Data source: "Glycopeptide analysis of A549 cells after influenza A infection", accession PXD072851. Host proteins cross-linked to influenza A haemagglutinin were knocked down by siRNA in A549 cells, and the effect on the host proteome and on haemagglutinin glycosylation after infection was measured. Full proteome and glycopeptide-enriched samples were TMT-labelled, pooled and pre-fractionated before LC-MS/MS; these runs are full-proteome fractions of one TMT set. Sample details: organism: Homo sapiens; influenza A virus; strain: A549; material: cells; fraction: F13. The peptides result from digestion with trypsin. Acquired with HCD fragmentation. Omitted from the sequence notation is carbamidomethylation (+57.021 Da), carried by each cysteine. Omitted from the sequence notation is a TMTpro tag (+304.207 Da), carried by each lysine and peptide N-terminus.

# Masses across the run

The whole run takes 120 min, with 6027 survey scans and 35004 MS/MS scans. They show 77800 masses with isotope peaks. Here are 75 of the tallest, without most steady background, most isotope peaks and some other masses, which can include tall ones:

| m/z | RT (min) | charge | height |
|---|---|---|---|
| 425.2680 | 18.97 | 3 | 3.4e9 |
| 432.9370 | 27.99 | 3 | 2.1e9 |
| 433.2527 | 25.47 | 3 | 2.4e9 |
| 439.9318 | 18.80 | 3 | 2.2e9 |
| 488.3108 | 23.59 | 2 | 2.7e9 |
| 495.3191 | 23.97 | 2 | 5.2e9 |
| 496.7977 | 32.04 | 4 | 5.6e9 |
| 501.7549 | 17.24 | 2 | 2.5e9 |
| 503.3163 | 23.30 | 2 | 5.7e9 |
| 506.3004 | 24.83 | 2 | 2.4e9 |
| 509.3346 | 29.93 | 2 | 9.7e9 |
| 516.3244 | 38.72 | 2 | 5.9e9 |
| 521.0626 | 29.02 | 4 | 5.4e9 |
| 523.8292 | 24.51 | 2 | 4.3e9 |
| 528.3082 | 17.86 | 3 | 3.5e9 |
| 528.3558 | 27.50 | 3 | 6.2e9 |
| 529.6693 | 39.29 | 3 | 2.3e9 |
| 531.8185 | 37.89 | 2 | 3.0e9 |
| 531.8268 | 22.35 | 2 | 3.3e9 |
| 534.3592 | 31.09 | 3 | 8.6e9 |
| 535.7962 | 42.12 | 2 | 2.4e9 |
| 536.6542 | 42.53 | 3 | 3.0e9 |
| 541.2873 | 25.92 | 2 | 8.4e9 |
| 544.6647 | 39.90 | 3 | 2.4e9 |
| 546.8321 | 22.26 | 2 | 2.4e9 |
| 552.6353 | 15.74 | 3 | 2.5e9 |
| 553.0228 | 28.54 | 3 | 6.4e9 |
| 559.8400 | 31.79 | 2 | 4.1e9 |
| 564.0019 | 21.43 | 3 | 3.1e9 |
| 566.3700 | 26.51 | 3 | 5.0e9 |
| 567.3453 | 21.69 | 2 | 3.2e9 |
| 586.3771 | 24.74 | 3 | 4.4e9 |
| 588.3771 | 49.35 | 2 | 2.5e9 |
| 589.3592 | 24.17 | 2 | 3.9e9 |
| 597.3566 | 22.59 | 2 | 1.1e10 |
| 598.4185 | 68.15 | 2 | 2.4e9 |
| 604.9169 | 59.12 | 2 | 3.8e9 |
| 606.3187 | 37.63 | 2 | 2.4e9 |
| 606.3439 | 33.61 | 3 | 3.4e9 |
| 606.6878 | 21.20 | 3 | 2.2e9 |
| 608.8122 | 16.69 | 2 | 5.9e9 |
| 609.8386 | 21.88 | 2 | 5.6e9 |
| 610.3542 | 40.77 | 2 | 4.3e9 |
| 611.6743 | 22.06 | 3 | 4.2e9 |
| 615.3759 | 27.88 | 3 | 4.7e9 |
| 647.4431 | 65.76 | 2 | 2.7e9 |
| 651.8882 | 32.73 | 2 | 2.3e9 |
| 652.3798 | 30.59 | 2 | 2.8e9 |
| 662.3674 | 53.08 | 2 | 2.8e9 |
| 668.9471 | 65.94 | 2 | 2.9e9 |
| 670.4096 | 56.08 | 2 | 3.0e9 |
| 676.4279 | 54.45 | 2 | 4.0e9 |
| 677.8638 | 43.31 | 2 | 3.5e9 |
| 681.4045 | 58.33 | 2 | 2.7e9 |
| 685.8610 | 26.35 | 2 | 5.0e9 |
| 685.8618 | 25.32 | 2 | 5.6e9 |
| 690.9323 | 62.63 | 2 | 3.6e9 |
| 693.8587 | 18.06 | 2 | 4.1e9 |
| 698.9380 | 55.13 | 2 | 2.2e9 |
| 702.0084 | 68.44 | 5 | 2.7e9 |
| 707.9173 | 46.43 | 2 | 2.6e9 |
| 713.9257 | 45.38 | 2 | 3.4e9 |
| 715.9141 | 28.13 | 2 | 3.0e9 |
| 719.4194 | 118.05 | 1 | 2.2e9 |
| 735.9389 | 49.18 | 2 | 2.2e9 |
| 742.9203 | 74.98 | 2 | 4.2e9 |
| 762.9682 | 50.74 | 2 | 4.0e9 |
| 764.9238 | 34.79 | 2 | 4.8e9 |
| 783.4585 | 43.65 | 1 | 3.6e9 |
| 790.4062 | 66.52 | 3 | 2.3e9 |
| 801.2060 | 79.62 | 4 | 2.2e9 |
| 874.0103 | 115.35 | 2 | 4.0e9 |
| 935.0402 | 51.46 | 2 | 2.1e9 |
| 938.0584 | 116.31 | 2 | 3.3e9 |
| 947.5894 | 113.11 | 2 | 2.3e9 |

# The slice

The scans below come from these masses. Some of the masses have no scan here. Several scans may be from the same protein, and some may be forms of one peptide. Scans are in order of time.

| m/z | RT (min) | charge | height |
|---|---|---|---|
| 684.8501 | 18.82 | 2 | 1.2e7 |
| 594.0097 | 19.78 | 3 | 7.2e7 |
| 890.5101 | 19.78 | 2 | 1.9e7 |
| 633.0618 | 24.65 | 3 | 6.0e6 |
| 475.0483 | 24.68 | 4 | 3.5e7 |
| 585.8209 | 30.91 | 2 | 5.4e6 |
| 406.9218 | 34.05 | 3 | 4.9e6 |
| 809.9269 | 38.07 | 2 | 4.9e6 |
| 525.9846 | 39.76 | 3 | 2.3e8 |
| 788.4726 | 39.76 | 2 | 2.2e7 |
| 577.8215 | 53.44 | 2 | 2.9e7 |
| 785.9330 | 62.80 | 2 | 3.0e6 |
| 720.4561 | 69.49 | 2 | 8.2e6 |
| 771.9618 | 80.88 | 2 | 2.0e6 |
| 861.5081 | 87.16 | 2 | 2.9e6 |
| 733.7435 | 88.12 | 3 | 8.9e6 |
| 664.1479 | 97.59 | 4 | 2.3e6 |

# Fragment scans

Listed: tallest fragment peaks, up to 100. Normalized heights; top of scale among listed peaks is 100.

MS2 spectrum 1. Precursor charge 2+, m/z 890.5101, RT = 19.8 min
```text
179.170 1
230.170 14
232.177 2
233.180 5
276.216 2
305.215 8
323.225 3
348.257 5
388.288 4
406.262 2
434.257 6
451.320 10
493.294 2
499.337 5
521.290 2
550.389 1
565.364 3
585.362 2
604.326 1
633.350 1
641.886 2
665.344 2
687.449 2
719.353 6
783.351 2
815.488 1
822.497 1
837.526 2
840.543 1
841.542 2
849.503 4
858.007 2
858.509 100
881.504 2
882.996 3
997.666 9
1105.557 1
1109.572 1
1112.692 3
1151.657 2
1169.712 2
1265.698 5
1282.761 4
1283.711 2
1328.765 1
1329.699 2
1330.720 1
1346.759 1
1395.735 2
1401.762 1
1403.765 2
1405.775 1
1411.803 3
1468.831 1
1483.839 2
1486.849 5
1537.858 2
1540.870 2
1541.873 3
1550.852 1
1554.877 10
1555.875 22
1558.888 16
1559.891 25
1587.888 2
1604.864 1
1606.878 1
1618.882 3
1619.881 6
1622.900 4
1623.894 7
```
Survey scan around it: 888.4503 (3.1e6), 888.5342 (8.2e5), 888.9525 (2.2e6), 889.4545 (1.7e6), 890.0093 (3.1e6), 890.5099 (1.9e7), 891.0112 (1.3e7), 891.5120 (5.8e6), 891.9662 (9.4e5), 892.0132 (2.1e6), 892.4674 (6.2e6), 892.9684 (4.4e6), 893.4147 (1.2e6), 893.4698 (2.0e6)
Proposed peptide: ESM(ox)DKNK [90%]
From: Isocitrate dehydrogenase [NAD] subunit alpha, mitochondrial (IDH3A, P50213)
Peak identities: 451.32 = y(1) | 565.36 = y(2) | 997.67 = y(3) | 1112.69 = y(4) | 1346.76 = y(6) | 434.26 = b(1) | 521.29 = b(2) | 783.35 = b(4) | 1329.70 = b(6) | 1282.76 = y(6)-64 | 604.33 = b(3)-64 | 719.35 = b(4)-64 | 1151.66 = b(5)-64 | 1265.70 = b(6)-64 | 406.26 = a(1) | 493.29 = a(2) | 858.51 = precursor-64^2+ | 881.50 = precursor-18^2+ | 305.22 = tag ion

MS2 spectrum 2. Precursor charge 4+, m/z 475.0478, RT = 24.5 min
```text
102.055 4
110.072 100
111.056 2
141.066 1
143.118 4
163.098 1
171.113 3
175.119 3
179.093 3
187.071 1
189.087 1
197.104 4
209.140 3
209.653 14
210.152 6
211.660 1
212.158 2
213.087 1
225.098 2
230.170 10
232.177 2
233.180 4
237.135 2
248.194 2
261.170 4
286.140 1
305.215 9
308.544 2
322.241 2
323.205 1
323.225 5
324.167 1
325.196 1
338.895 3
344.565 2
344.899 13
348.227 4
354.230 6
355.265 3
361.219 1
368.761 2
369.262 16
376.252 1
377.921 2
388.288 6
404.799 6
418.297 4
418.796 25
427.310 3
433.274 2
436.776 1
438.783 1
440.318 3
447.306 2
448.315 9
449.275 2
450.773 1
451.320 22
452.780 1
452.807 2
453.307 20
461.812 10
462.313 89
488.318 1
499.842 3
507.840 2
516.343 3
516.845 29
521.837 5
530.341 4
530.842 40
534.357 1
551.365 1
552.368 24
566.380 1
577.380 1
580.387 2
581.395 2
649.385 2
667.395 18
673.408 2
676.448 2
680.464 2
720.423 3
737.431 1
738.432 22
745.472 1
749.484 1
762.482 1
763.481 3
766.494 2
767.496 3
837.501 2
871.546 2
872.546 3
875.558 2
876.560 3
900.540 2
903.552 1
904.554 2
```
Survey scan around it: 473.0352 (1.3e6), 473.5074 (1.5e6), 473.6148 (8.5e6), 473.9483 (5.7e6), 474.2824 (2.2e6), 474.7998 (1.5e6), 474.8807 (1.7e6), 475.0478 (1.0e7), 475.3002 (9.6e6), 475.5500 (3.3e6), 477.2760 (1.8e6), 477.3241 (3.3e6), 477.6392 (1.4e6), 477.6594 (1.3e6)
Proposed peptide: KVSHVADTK [99%]
From: Melanoma-associated antigen D2 (MAGED2, Q9UNF1)
Peak identities: 451.32 = y(1) | 552.37 = y(2) | 667.40 = y(3) | 738.43 = y(4) | 837.50 = y(5) | 369.26 = b(1)^2+ | 418.80 = b(2)^2+ | 462.31 = b(3)^2+ | 530.84 = b(4)^2+ | 354.23 = b(4)^3+ | 673.41 = b(7)^2+ | 449.28 = b(7)^3+ | 534.36 = y(2)-18 | 649.39 = y(3)-18 | 325.20 = y(3)-18^2+ | 720.42 = y(4)-18 | 453.31 = b(3)-18^2+ | 521.84 = b(4)-18^2+ | 143.12 = internal VA-28 | 171.11 = internal VA | 187.07 = internal AD | 197.10 = internal SH-28 | 209.14 = internal HV-28 | 225.10 = internal SH | 237.14 = internal HV | 286.14 = internal VAD | 324.17 = internal VSH | 110.07 = Imm-H | 305.22 = tag ion

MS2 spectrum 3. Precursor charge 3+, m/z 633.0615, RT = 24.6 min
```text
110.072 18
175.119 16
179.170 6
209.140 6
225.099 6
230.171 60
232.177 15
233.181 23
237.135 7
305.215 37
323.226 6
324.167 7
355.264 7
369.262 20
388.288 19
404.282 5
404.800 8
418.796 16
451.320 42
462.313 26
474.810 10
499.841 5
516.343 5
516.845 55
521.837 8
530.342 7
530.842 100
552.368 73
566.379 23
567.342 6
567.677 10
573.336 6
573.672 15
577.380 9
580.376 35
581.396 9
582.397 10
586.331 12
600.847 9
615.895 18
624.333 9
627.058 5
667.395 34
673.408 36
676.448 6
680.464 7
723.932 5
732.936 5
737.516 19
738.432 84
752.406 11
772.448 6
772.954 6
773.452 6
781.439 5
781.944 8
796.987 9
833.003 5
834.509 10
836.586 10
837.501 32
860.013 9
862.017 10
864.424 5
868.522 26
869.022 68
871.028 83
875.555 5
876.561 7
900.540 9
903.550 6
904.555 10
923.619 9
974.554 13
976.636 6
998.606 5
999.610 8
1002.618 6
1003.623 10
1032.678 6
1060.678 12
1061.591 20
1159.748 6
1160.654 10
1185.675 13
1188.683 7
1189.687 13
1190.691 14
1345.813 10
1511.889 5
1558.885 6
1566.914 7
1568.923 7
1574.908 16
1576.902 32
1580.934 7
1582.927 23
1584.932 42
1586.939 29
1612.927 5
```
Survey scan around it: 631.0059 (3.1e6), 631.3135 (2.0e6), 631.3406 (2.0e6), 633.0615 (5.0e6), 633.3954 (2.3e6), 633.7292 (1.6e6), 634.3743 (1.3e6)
Same neutral mass as scan 2, in a different charge state and at about the same time. Recurring here: that scan's b(3)^2+, b(4)^2+, b(7)^2+, y(1), y(2), y(3), y(4) and y(5).
Proposed peptide: KVSHVADTK [99%]
From: Melanoma-associated antigen D2 (MAGED2, Q9UNF1)
Peak identities: 451.32 = y(1) | 552.37 = y(2) | 667.40 = y(3) | 738.43 = y(4) | 837.50 = y(5) | 974.55 = y(6) | 1061.59 = y(7) | 1160.65 = y(8) | 737.52 = b(1) | 369.26 = b(1)^2+ | 836.59 = b(2) | 418.80 = b(2)^2+ | 923.62 = b(3) | 462.31 = b(3)^2+ | 1060.68 = b(4) | 530.84 = b(4)^2+ | 1159.75 = b(5) | 580.38 = b(5)^2+ | 615.90 = b(6)^2+ | 1345.81 = b(7) | 673.41 = b(7)^2+ | 723.93 = b(8)^2+ | 521.84 = b(4)-18^2+ | 1032.68 = a(4) | 627.06 = precursor-18^3+ | 324.17 = internal VSH | 110.07 = Imm-H | 305.22 = tag ion

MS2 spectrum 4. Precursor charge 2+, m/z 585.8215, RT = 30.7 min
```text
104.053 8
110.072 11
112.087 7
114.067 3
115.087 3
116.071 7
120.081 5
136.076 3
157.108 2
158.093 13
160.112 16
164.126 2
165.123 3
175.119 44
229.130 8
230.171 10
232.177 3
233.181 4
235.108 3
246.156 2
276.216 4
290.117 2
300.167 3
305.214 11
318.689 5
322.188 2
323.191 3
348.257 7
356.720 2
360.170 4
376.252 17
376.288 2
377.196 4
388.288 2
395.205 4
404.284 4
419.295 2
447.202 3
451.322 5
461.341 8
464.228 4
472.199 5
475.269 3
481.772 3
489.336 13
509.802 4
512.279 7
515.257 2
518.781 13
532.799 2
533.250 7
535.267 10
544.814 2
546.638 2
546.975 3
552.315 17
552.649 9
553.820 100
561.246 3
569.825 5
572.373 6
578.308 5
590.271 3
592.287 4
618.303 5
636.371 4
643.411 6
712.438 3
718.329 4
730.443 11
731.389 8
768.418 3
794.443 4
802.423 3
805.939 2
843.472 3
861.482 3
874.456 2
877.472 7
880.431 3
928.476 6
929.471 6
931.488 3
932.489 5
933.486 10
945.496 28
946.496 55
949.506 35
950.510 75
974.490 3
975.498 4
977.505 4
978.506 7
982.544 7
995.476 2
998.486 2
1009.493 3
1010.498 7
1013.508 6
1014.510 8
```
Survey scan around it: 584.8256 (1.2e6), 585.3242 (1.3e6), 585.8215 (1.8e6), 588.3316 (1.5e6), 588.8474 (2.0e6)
Proposed peptide: ALM(ox)ASMAR [99%]
From: Melanoma-associated antigen D2 (MAGED2, Q9UNF1)
Peak identities: 175.12 = y(1) | 246.16 = y(2) | 377.20 = y(3) | 464.23 = y(4) | 535.27 = y(5) | 376.25 = b(1) | 489.34 = b(2) | 636.37 = b(3) | 794.44 = b(5) | 157.11 = y(1)-18 | 158.09 = y(1)-17 | 229.13 = y(2)-17 | 360.17 = y(3)-17 | 447.20 = y(4)-17 | 618.30 = y(6)-64 | 731.39 = y(7)-64 | 572.37 = b(3)-64 | 643.41 = b(4)-64 | 730.44 = b(5)-64 | 861.48 = b(6)-64 | 978.51 = b(7)-18 | 348.26 = a(1) | 461.34 = a(2) | 553.82 = precursor-64^2+ | 104.05 = Imm-M | 112.09 = Imm-R-17 | 305.21 = tag ion

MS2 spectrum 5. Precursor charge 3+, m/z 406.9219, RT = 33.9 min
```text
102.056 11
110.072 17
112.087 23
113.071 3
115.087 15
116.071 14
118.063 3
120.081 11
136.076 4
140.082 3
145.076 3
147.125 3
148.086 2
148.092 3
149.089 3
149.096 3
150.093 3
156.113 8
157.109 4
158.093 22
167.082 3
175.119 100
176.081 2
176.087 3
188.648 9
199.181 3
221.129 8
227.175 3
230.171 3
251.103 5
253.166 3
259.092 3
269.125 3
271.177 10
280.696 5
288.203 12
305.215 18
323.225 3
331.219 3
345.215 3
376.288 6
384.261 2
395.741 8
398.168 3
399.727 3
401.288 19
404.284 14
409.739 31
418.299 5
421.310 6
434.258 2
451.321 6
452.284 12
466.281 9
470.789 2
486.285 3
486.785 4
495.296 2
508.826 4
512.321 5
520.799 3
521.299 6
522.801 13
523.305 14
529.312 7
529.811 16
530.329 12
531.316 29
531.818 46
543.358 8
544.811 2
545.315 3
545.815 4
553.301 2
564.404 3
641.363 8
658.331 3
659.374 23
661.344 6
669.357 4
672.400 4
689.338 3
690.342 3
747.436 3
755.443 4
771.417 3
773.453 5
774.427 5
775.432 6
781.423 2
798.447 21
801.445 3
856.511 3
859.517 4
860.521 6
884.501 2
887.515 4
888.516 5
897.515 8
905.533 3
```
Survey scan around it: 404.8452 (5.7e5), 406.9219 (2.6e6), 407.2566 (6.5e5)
Proposed peptide: VREELLR [99%]
From: Na(+)/H(+) exchange regulatory cofactor NHE-RF1 (NHERF1, O14745) (or a close relative)
Peak identities: 175.12 = y(1) | 288.20 = y(2) | 401.29 = y(3) | 530.33 = y(4) | 659.37 = y(5) | 404.28 = b(1) | 280.70 = b(2)^2+ | 345.22 = b(3)^2+ | 409.74 = b(4)^2+ | 466.28 = b(5)^2+ | 157.11 = y(1)-18 | 158.09 = y(1)-17 | 271.18 = y(2)-17 | 384.26 = y(3)-17 | 512.32 = y(4)-18 | 641.36 = y(5)-18 | 798.45 = y(6)-17 | 399.73 = y(6)-17^2+ | 543.36 = b(2)-17 | 672.40 = b(3)-17 | 801.45 = b(4)-17 | 376.29 = a(1) | 102.06 = Imm-E | 112.09 = Imm-R-17 | 305.22 = tag ion

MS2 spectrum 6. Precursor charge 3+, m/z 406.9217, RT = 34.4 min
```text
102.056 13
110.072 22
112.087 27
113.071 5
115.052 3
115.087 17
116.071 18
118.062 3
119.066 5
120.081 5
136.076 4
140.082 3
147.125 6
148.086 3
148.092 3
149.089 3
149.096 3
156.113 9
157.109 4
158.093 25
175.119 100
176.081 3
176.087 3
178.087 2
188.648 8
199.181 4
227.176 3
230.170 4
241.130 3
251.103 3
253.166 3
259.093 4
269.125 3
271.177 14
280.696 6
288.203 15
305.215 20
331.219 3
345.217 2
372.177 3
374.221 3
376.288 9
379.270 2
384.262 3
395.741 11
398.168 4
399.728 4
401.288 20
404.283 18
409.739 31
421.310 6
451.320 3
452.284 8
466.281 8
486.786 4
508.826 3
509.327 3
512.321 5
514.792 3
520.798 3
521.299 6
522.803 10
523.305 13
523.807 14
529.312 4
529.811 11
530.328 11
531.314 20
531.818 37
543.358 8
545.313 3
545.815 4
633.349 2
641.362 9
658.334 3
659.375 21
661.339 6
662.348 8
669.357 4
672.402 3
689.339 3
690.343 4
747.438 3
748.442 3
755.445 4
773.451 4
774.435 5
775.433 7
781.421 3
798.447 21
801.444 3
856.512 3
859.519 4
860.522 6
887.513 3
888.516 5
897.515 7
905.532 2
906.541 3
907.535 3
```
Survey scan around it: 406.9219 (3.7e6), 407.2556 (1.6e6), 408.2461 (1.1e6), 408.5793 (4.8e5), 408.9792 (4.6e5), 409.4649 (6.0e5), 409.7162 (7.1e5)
Same precursor as scan 5. Recurring here: scan 5's b(3)^2+, b(4)^2+, b(5)^2+, y(1), y(2), y(3), y(4) and y(5).
Proposed peptide: VREELLR [99%]
From: Na(+)/H(+) exchange regulatory cofactor NHE-RF1 (NHERF1, O14745) (or a close relative)
Peak identities: 175.12 = y(1) | 288.20 = y(2) | 401.29 = y(3) | 530.33 = y(4) | 659.38 = y(5) | 404.28 = b(1) | 280.70 = b(2)^2+ | 345.22 = b(3)^2+ | 409.74 = b(4)^2+ | 466.28 = b(5)^2+ | 157.11 = y(1)-18 | 158.09 = y(1)-17 | 271.18 = y(2)-17 | 384.26 = y(3)-17 | 512.32 = y(4)-18 | 641.36 = y(5)-18 | 798.45 = y(6)-17 | 399.73 = y(6)-17^2+ | 543.36 = b(2)-17 | 672.40 = b(3)-17 | 801.44 = b(4)-17 | 376.29 = a(1) | 199.18 = internal LL-28 | 227.18 = internal LL | 259.09 = internal EE | 372.18 = internal EEL | 102.06 = Imm-E | 112.09 = Imm-R-17 | 305.22 = tag ion

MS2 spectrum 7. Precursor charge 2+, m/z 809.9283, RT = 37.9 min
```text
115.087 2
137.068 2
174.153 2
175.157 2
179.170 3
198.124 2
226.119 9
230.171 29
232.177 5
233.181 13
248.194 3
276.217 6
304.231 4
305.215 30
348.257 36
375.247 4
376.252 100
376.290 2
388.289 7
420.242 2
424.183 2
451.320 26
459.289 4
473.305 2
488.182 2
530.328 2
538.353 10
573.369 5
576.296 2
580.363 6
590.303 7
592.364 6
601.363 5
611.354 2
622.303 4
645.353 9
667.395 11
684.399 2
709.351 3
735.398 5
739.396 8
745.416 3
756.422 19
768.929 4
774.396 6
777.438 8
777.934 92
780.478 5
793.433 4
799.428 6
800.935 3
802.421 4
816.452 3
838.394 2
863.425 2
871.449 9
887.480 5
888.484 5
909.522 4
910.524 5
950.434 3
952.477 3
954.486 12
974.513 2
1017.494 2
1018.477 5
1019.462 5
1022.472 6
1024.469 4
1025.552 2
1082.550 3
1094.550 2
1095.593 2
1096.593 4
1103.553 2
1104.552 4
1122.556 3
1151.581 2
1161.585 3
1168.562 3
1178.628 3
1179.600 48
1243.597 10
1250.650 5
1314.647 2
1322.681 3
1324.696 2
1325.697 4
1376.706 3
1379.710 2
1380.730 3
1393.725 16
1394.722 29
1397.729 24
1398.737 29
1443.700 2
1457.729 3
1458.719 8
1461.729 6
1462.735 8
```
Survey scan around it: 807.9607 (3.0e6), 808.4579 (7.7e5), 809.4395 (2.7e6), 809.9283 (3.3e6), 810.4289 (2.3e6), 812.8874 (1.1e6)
Proposed peptide: APQM(ox)DW(diox)SK [90%]
From: Na(+)/H(+) exchange regulatory cofactor NHE-RF1 (NHERF1, O14745)
Peak identities: 451.32 = y(1) | 538.35 = y(2) | 756.42 = y(3) | 871.45 = y(4) | 1018.48 = y(5) | 1243.60 = y(7) | 622.30 = y(7)^2+ | 376.25 = b(1) | 473.31 = b(2) | 601.36 = b(3) | 863.43 = b(5) | 739.40 = y(3)-17 | 954.49 = y(5)-64 | 1082.55 = y(6)-64 | 1179.60 = y(7)-64 | 590.30 = y(7)-64^2+ | 684.40 = b(4)-64 | 799.43 = b(5)-64 | 1017.49 = b(6)-64 | 348.26 = a(1) | 573.37 = a(3) | 488.18 = internal PQM(ox)D | 305.22 = tag ion

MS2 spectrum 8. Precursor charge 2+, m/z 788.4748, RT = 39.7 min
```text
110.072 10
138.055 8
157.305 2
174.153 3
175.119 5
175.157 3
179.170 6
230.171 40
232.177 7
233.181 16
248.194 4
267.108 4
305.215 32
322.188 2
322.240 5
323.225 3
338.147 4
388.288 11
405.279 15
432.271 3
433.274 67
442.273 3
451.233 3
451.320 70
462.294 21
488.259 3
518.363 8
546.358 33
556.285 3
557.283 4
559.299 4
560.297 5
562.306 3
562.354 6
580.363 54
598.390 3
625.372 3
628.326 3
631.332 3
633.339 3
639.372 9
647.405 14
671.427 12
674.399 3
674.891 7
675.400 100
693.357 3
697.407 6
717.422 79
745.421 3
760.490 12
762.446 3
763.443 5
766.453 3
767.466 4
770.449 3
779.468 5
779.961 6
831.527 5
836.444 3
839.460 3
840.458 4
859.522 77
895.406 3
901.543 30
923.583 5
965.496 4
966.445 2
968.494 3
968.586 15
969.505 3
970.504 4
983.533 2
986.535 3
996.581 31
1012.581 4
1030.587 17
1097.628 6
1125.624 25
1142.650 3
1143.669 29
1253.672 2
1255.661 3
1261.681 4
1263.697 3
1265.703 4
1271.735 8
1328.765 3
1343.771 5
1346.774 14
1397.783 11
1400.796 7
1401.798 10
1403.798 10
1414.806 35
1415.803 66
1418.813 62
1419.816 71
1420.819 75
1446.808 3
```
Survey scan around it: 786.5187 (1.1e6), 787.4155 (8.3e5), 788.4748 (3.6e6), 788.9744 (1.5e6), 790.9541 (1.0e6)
Proposed peptide: QLEIAHEK [99%]
From: Alpha-2-macroglobulin receptor-associated protein (LRPAP1, P30533)
Peak identities: 451.32 = y(1) | 580.36 = y(2) | 717.42 = y(3) | 901.54 = y(5) | 1030.59 = y(6) | 1143.67 = y(7) | 433.27 = b(1) | 546.36 = b(2) | 675.40 = b(3) | 859.52 = b(5) | 996.58 = b(6) | 1125.62 = b(7) | 562.35 = y(2)-18 | 770.45 = y(4)-18 | 442.27 = y(5)-18^2+ | 1012.58 = y(6)-18 | 405.28 = a(1) | 518.36 = a(2) | 647.41 = a(3) | 831.53 = a(5) | 968.59 = a(6) | 1097.63 = a(7) | 779.47 = precursor-18^2+ | 779.96 = precursor-17^2+ | 267.11 = internal HE | 322.19 = internal IAH | 338.15 = internal AHE | 451.23 = internal EIAH | 110.07 = Imm-H | 305.22 = tag ion

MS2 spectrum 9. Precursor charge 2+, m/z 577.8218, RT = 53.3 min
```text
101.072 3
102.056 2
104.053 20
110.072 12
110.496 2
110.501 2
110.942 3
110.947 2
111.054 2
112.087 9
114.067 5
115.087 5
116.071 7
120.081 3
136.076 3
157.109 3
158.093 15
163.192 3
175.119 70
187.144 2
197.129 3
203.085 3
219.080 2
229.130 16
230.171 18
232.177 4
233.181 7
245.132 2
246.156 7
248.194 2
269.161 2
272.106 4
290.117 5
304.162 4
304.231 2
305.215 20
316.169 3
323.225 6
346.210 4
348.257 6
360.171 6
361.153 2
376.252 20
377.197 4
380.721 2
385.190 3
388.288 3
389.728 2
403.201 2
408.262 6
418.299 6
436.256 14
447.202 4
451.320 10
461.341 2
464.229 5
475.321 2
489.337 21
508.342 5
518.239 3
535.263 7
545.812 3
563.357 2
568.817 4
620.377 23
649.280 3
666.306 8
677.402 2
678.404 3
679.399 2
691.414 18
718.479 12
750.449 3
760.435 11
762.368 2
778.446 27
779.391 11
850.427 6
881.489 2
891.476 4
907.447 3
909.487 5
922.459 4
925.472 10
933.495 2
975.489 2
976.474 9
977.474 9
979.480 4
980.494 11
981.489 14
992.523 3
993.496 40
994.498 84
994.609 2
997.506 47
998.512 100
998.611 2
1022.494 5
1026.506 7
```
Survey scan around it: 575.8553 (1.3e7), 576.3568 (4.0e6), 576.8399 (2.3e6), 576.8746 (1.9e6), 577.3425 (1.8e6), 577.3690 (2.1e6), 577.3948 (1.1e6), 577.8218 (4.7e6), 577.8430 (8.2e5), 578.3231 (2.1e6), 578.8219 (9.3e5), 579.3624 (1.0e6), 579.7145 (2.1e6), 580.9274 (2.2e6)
Compared with scan 4, this peptide measures about 16.00 Da lighter. Recurring here: that scan's b(1), b(2), y(1), y(2), y(3), y(4) and y(5). Shifted by that mass: that scan's b(3) to 620.38, b(5) to 778.45.
Proposed peptide: ALMASMAR [99%]
From: Melanoma-associated antigen D2 (MAGED2, Q9UNF1)
Peak identities: 175.12 = y(1) | 246.16 = y(2) | 377.20 = y(3) | 464.23 = y(4) | 535.26 = y(5) | 666.31 = y(6) | 779.39 = y(7) | 376.25 = b(1) | 489.34 = b(2) | 620.38 = b(3) | 691.41 = b(4) | 778.45 = b(5) | 909.49 = b(6) | 157.11 = y(1)-18 | 158.09 = y(1)-17 | 229.13 = y(2)-17 | 360.17 = y(3)-17 | 447.20 = y(4)-17 | 518.24 = y(5)-17 | 649.28 = y(6)-17 | 762.37 = y(7)-17 | 760.44 = b(5)-18 | 891.48 = b(6)-18 | 348.26 = a(1) | 461.34 = a(2) | 750.45 = a(5) | 881.49 = a(6) | 568.82 = precursor-18^2+ | 272.11 = internal MAS-18 | 290.12 = internal MAS | 316.17 = internal LMA | 361.15 = internal ASMA | 403.20 = internal LMAS | 104.05 = Imm-M | 112.09 = Imm-R-17 | 305.22 = tag ion

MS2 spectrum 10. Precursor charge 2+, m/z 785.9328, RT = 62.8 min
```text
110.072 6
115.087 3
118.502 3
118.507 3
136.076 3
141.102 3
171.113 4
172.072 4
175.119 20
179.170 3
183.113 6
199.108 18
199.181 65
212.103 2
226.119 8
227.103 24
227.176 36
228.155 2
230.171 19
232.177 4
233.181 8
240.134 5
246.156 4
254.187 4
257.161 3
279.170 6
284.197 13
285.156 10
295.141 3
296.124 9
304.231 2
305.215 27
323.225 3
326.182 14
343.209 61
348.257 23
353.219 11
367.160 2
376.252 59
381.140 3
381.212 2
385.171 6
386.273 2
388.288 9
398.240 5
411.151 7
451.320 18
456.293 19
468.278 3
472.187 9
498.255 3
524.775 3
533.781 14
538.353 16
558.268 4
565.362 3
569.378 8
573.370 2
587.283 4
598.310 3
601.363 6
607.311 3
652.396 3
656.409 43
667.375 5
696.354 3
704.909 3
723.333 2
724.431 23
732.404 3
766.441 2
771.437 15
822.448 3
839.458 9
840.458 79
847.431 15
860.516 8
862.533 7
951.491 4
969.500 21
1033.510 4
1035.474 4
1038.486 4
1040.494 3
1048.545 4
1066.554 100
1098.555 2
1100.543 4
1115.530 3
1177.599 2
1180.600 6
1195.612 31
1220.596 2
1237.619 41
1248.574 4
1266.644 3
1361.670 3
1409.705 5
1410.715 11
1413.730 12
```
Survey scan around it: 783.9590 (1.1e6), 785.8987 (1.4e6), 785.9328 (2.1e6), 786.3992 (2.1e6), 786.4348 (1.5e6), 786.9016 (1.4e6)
Relative to scan 7, this peptide measures about 47.99 Da lighter. The peaks in common include that scan's b(1), b(3), y(1) and y(2). Moved by the same mass, divided by the ion's charge: that scan's y(7) to 1195.61, y(7)^2+ to 598.31.
Proposed peptide: APQMDWSK [99%]
From: Na(+)/H(+) exchange regulatory cofactor NHE-RF1 (NHERF1, O14745)
Peak identities: 451.32 = y(1) | 538.35 = y(2) | 724.43 = y(3) | 839.46 = y(4) | 1098.56 = y(6) | 1195.61 = y(7) | 598.31 = y(7)^2+ | 376.25 = b(1) | 601.36 = b(3) | 732.40 = b(4) | 847.43 = b(5) | 1033.51 = b(6) | 1177.60 = y(7)-18 | 348.26 = a(1) | 573.37 = a(3) | 305.22 = tag ion

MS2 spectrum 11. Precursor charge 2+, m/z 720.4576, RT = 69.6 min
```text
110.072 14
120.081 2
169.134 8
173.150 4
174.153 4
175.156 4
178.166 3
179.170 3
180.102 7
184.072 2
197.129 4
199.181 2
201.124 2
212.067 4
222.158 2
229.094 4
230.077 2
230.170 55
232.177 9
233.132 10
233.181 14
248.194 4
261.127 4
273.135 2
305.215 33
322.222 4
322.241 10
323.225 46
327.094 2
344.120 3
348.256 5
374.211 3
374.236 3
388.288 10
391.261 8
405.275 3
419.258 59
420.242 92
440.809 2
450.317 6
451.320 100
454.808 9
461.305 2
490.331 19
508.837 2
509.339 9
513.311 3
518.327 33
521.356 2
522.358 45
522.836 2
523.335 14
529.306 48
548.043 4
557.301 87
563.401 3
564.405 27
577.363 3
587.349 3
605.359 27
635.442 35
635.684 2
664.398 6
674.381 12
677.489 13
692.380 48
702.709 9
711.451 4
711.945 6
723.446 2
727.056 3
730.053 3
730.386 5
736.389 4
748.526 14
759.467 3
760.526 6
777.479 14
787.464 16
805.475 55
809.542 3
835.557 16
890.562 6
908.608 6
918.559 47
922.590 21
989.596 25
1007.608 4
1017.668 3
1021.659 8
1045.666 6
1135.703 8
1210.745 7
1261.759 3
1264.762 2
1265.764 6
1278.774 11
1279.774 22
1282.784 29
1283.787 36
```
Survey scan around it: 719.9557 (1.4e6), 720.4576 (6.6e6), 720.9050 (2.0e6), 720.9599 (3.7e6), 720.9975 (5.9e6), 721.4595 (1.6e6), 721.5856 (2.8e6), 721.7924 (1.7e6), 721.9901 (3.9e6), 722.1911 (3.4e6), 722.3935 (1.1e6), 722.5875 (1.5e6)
Proposed peptide: NVSSLLAK [99%]
From: Phosphatidylinositol 4-phosphate 3-kinase C2 domain-containing subunit alpha (PIK3C2A, O00443)
Peak identities: 451.32 = y(1) | 522.36 = y(2) | 635.44 = y(3) | 748.53 = y(4) | 835.56 = y(5) | 922.59 = y(6) | 1021.66 = y(7) | 419.26 = b(1) | 518.33 = b(2) | 605.36 = b(3) | 805.48 = b(5) | 918.56 = b(6) | 989.60 = b(7) | 587.35 = b(3)-18 | 674.38 = b(4)-18 | 787.46 = b(5)-18 | 391.26 = a(1) | 490.33 = a(2) | 577.36 = a(3) | 777.48 = a(5) | 890.56 = a(6) | 711.45 = precursor-18^2+ | 711.95 = precursor-17^2+ | 201.12 = internal SL | 305.22 = tag ion

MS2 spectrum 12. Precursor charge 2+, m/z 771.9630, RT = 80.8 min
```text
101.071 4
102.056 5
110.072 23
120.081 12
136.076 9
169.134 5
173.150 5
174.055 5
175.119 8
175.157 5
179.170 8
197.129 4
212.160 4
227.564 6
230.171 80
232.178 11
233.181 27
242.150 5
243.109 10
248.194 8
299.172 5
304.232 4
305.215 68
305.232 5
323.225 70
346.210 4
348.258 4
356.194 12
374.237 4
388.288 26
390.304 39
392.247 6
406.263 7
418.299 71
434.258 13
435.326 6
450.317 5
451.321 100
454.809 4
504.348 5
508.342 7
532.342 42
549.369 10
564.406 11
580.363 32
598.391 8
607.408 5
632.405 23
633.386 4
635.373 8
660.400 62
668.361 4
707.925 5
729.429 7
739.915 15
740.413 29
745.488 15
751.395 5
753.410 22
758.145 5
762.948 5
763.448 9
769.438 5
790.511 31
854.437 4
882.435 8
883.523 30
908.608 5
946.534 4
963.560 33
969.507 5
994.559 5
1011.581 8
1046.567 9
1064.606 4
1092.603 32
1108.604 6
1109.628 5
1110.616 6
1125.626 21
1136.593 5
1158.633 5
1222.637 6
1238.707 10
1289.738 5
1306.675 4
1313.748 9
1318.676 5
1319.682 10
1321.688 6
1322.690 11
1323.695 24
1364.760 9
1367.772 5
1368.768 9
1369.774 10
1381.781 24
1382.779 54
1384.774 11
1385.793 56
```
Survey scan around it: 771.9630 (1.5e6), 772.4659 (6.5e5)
Proposed peptide: LNQLW(kyn)EK [90%]
From: Alpha-2-macroglobulin receptor-associated protein (LRPAP1, P30533)
Peak identities: 451.32 = y(1) | 580.36 = y(2) | 883.52 = y(4) | 1011.58 = y(5) | 1125.63 = y(6) | 418.30 = b(1) | 532.34 = b(2) | 660.40 = b(3) | 963.56 = b(5) | 1092.60 = b(6) | 753.41 = y(3)-17 | 994.56 = y(5)-17 | 1108.60 = y(6)-17 | 946.53 = b(5)-17 | 390.30 = a(1) | 504.35 = a(2) | 632.41 = a(3) | 1064.61 = a(6) | 763.45 = precursor-17^2+ | 356.19 = internal NQL | 101.07 = Imm-Q | 102.06 = Imm-E | 305.22 = tag ion

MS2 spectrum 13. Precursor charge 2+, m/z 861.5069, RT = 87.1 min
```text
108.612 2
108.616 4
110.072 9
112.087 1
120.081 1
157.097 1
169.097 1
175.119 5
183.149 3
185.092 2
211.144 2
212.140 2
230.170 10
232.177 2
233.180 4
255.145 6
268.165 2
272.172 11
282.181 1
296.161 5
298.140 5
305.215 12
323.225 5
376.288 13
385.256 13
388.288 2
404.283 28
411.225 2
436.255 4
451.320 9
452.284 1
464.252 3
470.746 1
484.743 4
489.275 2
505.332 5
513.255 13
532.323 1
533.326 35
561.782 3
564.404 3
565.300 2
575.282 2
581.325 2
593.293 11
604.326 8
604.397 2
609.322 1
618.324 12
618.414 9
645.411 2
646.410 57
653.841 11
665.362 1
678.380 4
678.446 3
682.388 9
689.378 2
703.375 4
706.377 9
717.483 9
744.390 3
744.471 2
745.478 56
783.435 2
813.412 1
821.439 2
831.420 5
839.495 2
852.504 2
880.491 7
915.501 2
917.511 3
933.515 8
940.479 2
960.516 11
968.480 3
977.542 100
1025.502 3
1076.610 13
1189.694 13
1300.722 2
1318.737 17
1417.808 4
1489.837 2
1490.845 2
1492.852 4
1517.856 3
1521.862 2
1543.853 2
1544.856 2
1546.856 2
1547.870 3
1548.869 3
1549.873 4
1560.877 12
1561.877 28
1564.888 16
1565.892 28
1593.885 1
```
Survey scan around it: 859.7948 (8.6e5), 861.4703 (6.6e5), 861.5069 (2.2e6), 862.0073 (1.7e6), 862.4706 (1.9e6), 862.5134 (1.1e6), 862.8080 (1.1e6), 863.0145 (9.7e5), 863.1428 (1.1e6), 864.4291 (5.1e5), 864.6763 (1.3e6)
Proposed peptide: VELVPPTPAEIPR [90%]
From: ATP synthase subunit g 2, mitochondrial (ATP5MGL, Q7Z4Y8) (or a close relative)
Peak identities: 175.12 = y(1) | 272.17 = y(2) | 385.26 = y(3) | 682.39 = y(6) | 783.44 = y(7) | 880.49 = y(8) | 977.54 = y(9) | 489.28 = y(9)^2+ | 1076.61 = y(10) | 1189.69 = y(11) | 1318.74 = y(12) | 404.28 = b(1) | 533.33 = b(2) | 646.41 = b(3) | 745.48 = b(4) | 255.15 = y(2)-17 | 665.36 = y(6)-17 | 960.52 = y(9)-17 | 1300.72 = y(12)-18 | 376.29 = a(1) | 505.33 = a(2) | 618.41 = a(3) | 717.48 = a(4) | 852.50 = precursor-18^2+ | 169.10 = internal PA | 183.15 = internal IP-28 | 211.14 = internal IP | 296.16 = internal PPT | 298.14 = internal PAE | 411.23 = internal PAEI | 464.25 = internal PPTPA | 593.29 = internal PPTPAE | 609.32 = internal PTPAEI | 112.09 = Imm-R-17 | 305.22 = tag ion

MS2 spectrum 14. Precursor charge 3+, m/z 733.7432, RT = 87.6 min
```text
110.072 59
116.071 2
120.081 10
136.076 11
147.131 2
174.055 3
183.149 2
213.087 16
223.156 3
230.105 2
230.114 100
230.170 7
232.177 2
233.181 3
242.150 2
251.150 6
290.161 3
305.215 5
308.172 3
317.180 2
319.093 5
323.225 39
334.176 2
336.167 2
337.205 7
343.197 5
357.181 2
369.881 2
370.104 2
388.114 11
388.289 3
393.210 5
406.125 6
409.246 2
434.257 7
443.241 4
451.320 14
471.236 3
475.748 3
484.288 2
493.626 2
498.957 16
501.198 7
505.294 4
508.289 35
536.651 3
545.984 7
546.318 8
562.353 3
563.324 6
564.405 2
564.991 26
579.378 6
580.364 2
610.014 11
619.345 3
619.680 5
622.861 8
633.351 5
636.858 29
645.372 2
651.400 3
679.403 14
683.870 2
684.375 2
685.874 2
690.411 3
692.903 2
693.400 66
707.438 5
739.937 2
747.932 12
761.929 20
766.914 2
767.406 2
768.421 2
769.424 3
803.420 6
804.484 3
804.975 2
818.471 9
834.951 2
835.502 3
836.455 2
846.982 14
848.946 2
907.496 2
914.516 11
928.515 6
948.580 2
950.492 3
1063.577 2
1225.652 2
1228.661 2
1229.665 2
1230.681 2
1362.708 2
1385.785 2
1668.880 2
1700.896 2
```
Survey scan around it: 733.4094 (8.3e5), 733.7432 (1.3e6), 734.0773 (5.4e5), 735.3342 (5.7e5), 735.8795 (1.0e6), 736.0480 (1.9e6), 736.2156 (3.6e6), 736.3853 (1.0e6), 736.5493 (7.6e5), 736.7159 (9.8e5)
Proposed peptide: none found

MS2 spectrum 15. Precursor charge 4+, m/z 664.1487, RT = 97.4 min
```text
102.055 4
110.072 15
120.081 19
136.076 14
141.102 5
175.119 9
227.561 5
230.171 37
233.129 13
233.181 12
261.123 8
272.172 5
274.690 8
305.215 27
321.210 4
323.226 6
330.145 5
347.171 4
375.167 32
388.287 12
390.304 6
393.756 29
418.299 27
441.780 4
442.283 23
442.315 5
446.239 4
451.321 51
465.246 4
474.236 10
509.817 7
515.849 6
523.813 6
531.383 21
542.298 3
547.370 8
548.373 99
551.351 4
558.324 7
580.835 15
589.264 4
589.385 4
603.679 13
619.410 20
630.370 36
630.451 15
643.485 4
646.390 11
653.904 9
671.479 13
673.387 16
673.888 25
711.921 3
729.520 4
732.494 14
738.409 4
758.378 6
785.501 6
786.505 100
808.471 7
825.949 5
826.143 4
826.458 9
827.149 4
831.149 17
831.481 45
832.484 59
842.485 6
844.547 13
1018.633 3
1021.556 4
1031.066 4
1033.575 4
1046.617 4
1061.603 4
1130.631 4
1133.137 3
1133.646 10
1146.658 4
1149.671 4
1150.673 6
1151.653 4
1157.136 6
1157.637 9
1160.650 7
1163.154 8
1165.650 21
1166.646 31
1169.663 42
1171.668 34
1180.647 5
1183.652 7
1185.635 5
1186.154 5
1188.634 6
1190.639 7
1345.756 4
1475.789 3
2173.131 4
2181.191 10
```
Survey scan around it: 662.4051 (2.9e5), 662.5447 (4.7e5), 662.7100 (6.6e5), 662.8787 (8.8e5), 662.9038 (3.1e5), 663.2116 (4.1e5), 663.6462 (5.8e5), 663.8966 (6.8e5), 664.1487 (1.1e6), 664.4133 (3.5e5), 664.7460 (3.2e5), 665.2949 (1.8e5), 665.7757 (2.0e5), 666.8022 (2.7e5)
Proposed peptide: LLVVDRETDEFFKK via the M+2 peak [99%]
From: Na(+)/H(+) exchange regulatory cofactor NHE-RF1 (NHERF1, O14745)
Peak identities: 451.32 = y(1) | 442.32 = y(2)^2+ | 515.85 = y(3)^2+ | 589.39 = y(4)^2+ | 653.90 = y(5)^2+ | 826.46 = y(8)^2+ | 418.30 = b(1) | 531.38 = b(2) | 630.45 = b(3) | 729.52 = b(4) | 844.55 = b(5) | 1345.76 = b(9) | 673.39 = b(9)^2+ | 390.30 = a(1) | 102.06 = Imm-E | 120.08 = Imm-F | 305.22 = tag ion | 673.89 = b(9)^2+ isotope

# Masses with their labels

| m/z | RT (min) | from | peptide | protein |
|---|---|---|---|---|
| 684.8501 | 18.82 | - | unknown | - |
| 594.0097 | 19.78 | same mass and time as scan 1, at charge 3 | ESM(ox)DKNK | IDH3A |
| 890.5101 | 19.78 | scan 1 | ESM(ox)DKNK | IDH3A |
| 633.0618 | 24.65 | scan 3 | KVSHVADTK | MAGED2 |
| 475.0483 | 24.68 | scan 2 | KVSHVADTK | MAGED2 |
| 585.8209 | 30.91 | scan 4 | ALM(ox)ASMAR | MAGED2 |
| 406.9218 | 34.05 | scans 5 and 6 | VREELLR | NHERF1 (or a close relative) |
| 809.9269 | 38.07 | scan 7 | APQM(ox)DW(diox)SK | NHERF1 |
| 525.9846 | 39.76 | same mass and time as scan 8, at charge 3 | QLEIAHEK | LRPAP1 |
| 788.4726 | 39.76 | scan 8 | QLEIAHEK | LRPAP1 |
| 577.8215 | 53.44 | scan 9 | ALMASMAR | MAGED2 |
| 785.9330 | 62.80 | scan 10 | APQMDWSK | NHERF1 |
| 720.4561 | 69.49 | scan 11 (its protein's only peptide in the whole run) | NVSSLLAK | PIK3C2A (rests on one peptide) |
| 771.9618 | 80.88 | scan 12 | LNQLW(kyn)EK | LRPAP1 |
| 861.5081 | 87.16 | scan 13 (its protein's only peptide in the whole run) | VELVPPTPAEIPR | ATP5MGL (or a close relative) (rests on one peptide) |
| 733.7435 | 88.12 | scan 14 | unknown | - |
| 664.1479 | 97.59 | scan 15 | LLVVDRETDEFFKK via the M+2 peak | NHERF1 |

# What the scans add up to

- Scans 2, 3, 4 and 9: 2 peptides of Melanoma-associated antigen D2 (MAGED2, Q9UNF1). These scans cover residues 125-133 and 208-215 of its 606 residues.
- Scans 5, 6, 7, 10 and 15: 3 peptides of Na(+)/H(+) exchange regulatory cofactor NHE-RF1 (NHERF1, O14745). These scans cover residues 106-112, 228-241 and 343-350 of its 358 residues. 1 of the peptides could also come from a close relative.
- Scans 8 and 12: 2 peptides of Alpha-2-macroglobulin receptor-associated protein (LRPAP1, P30533). These scans cover residues 59-65 and 297-304 of its 357 residues.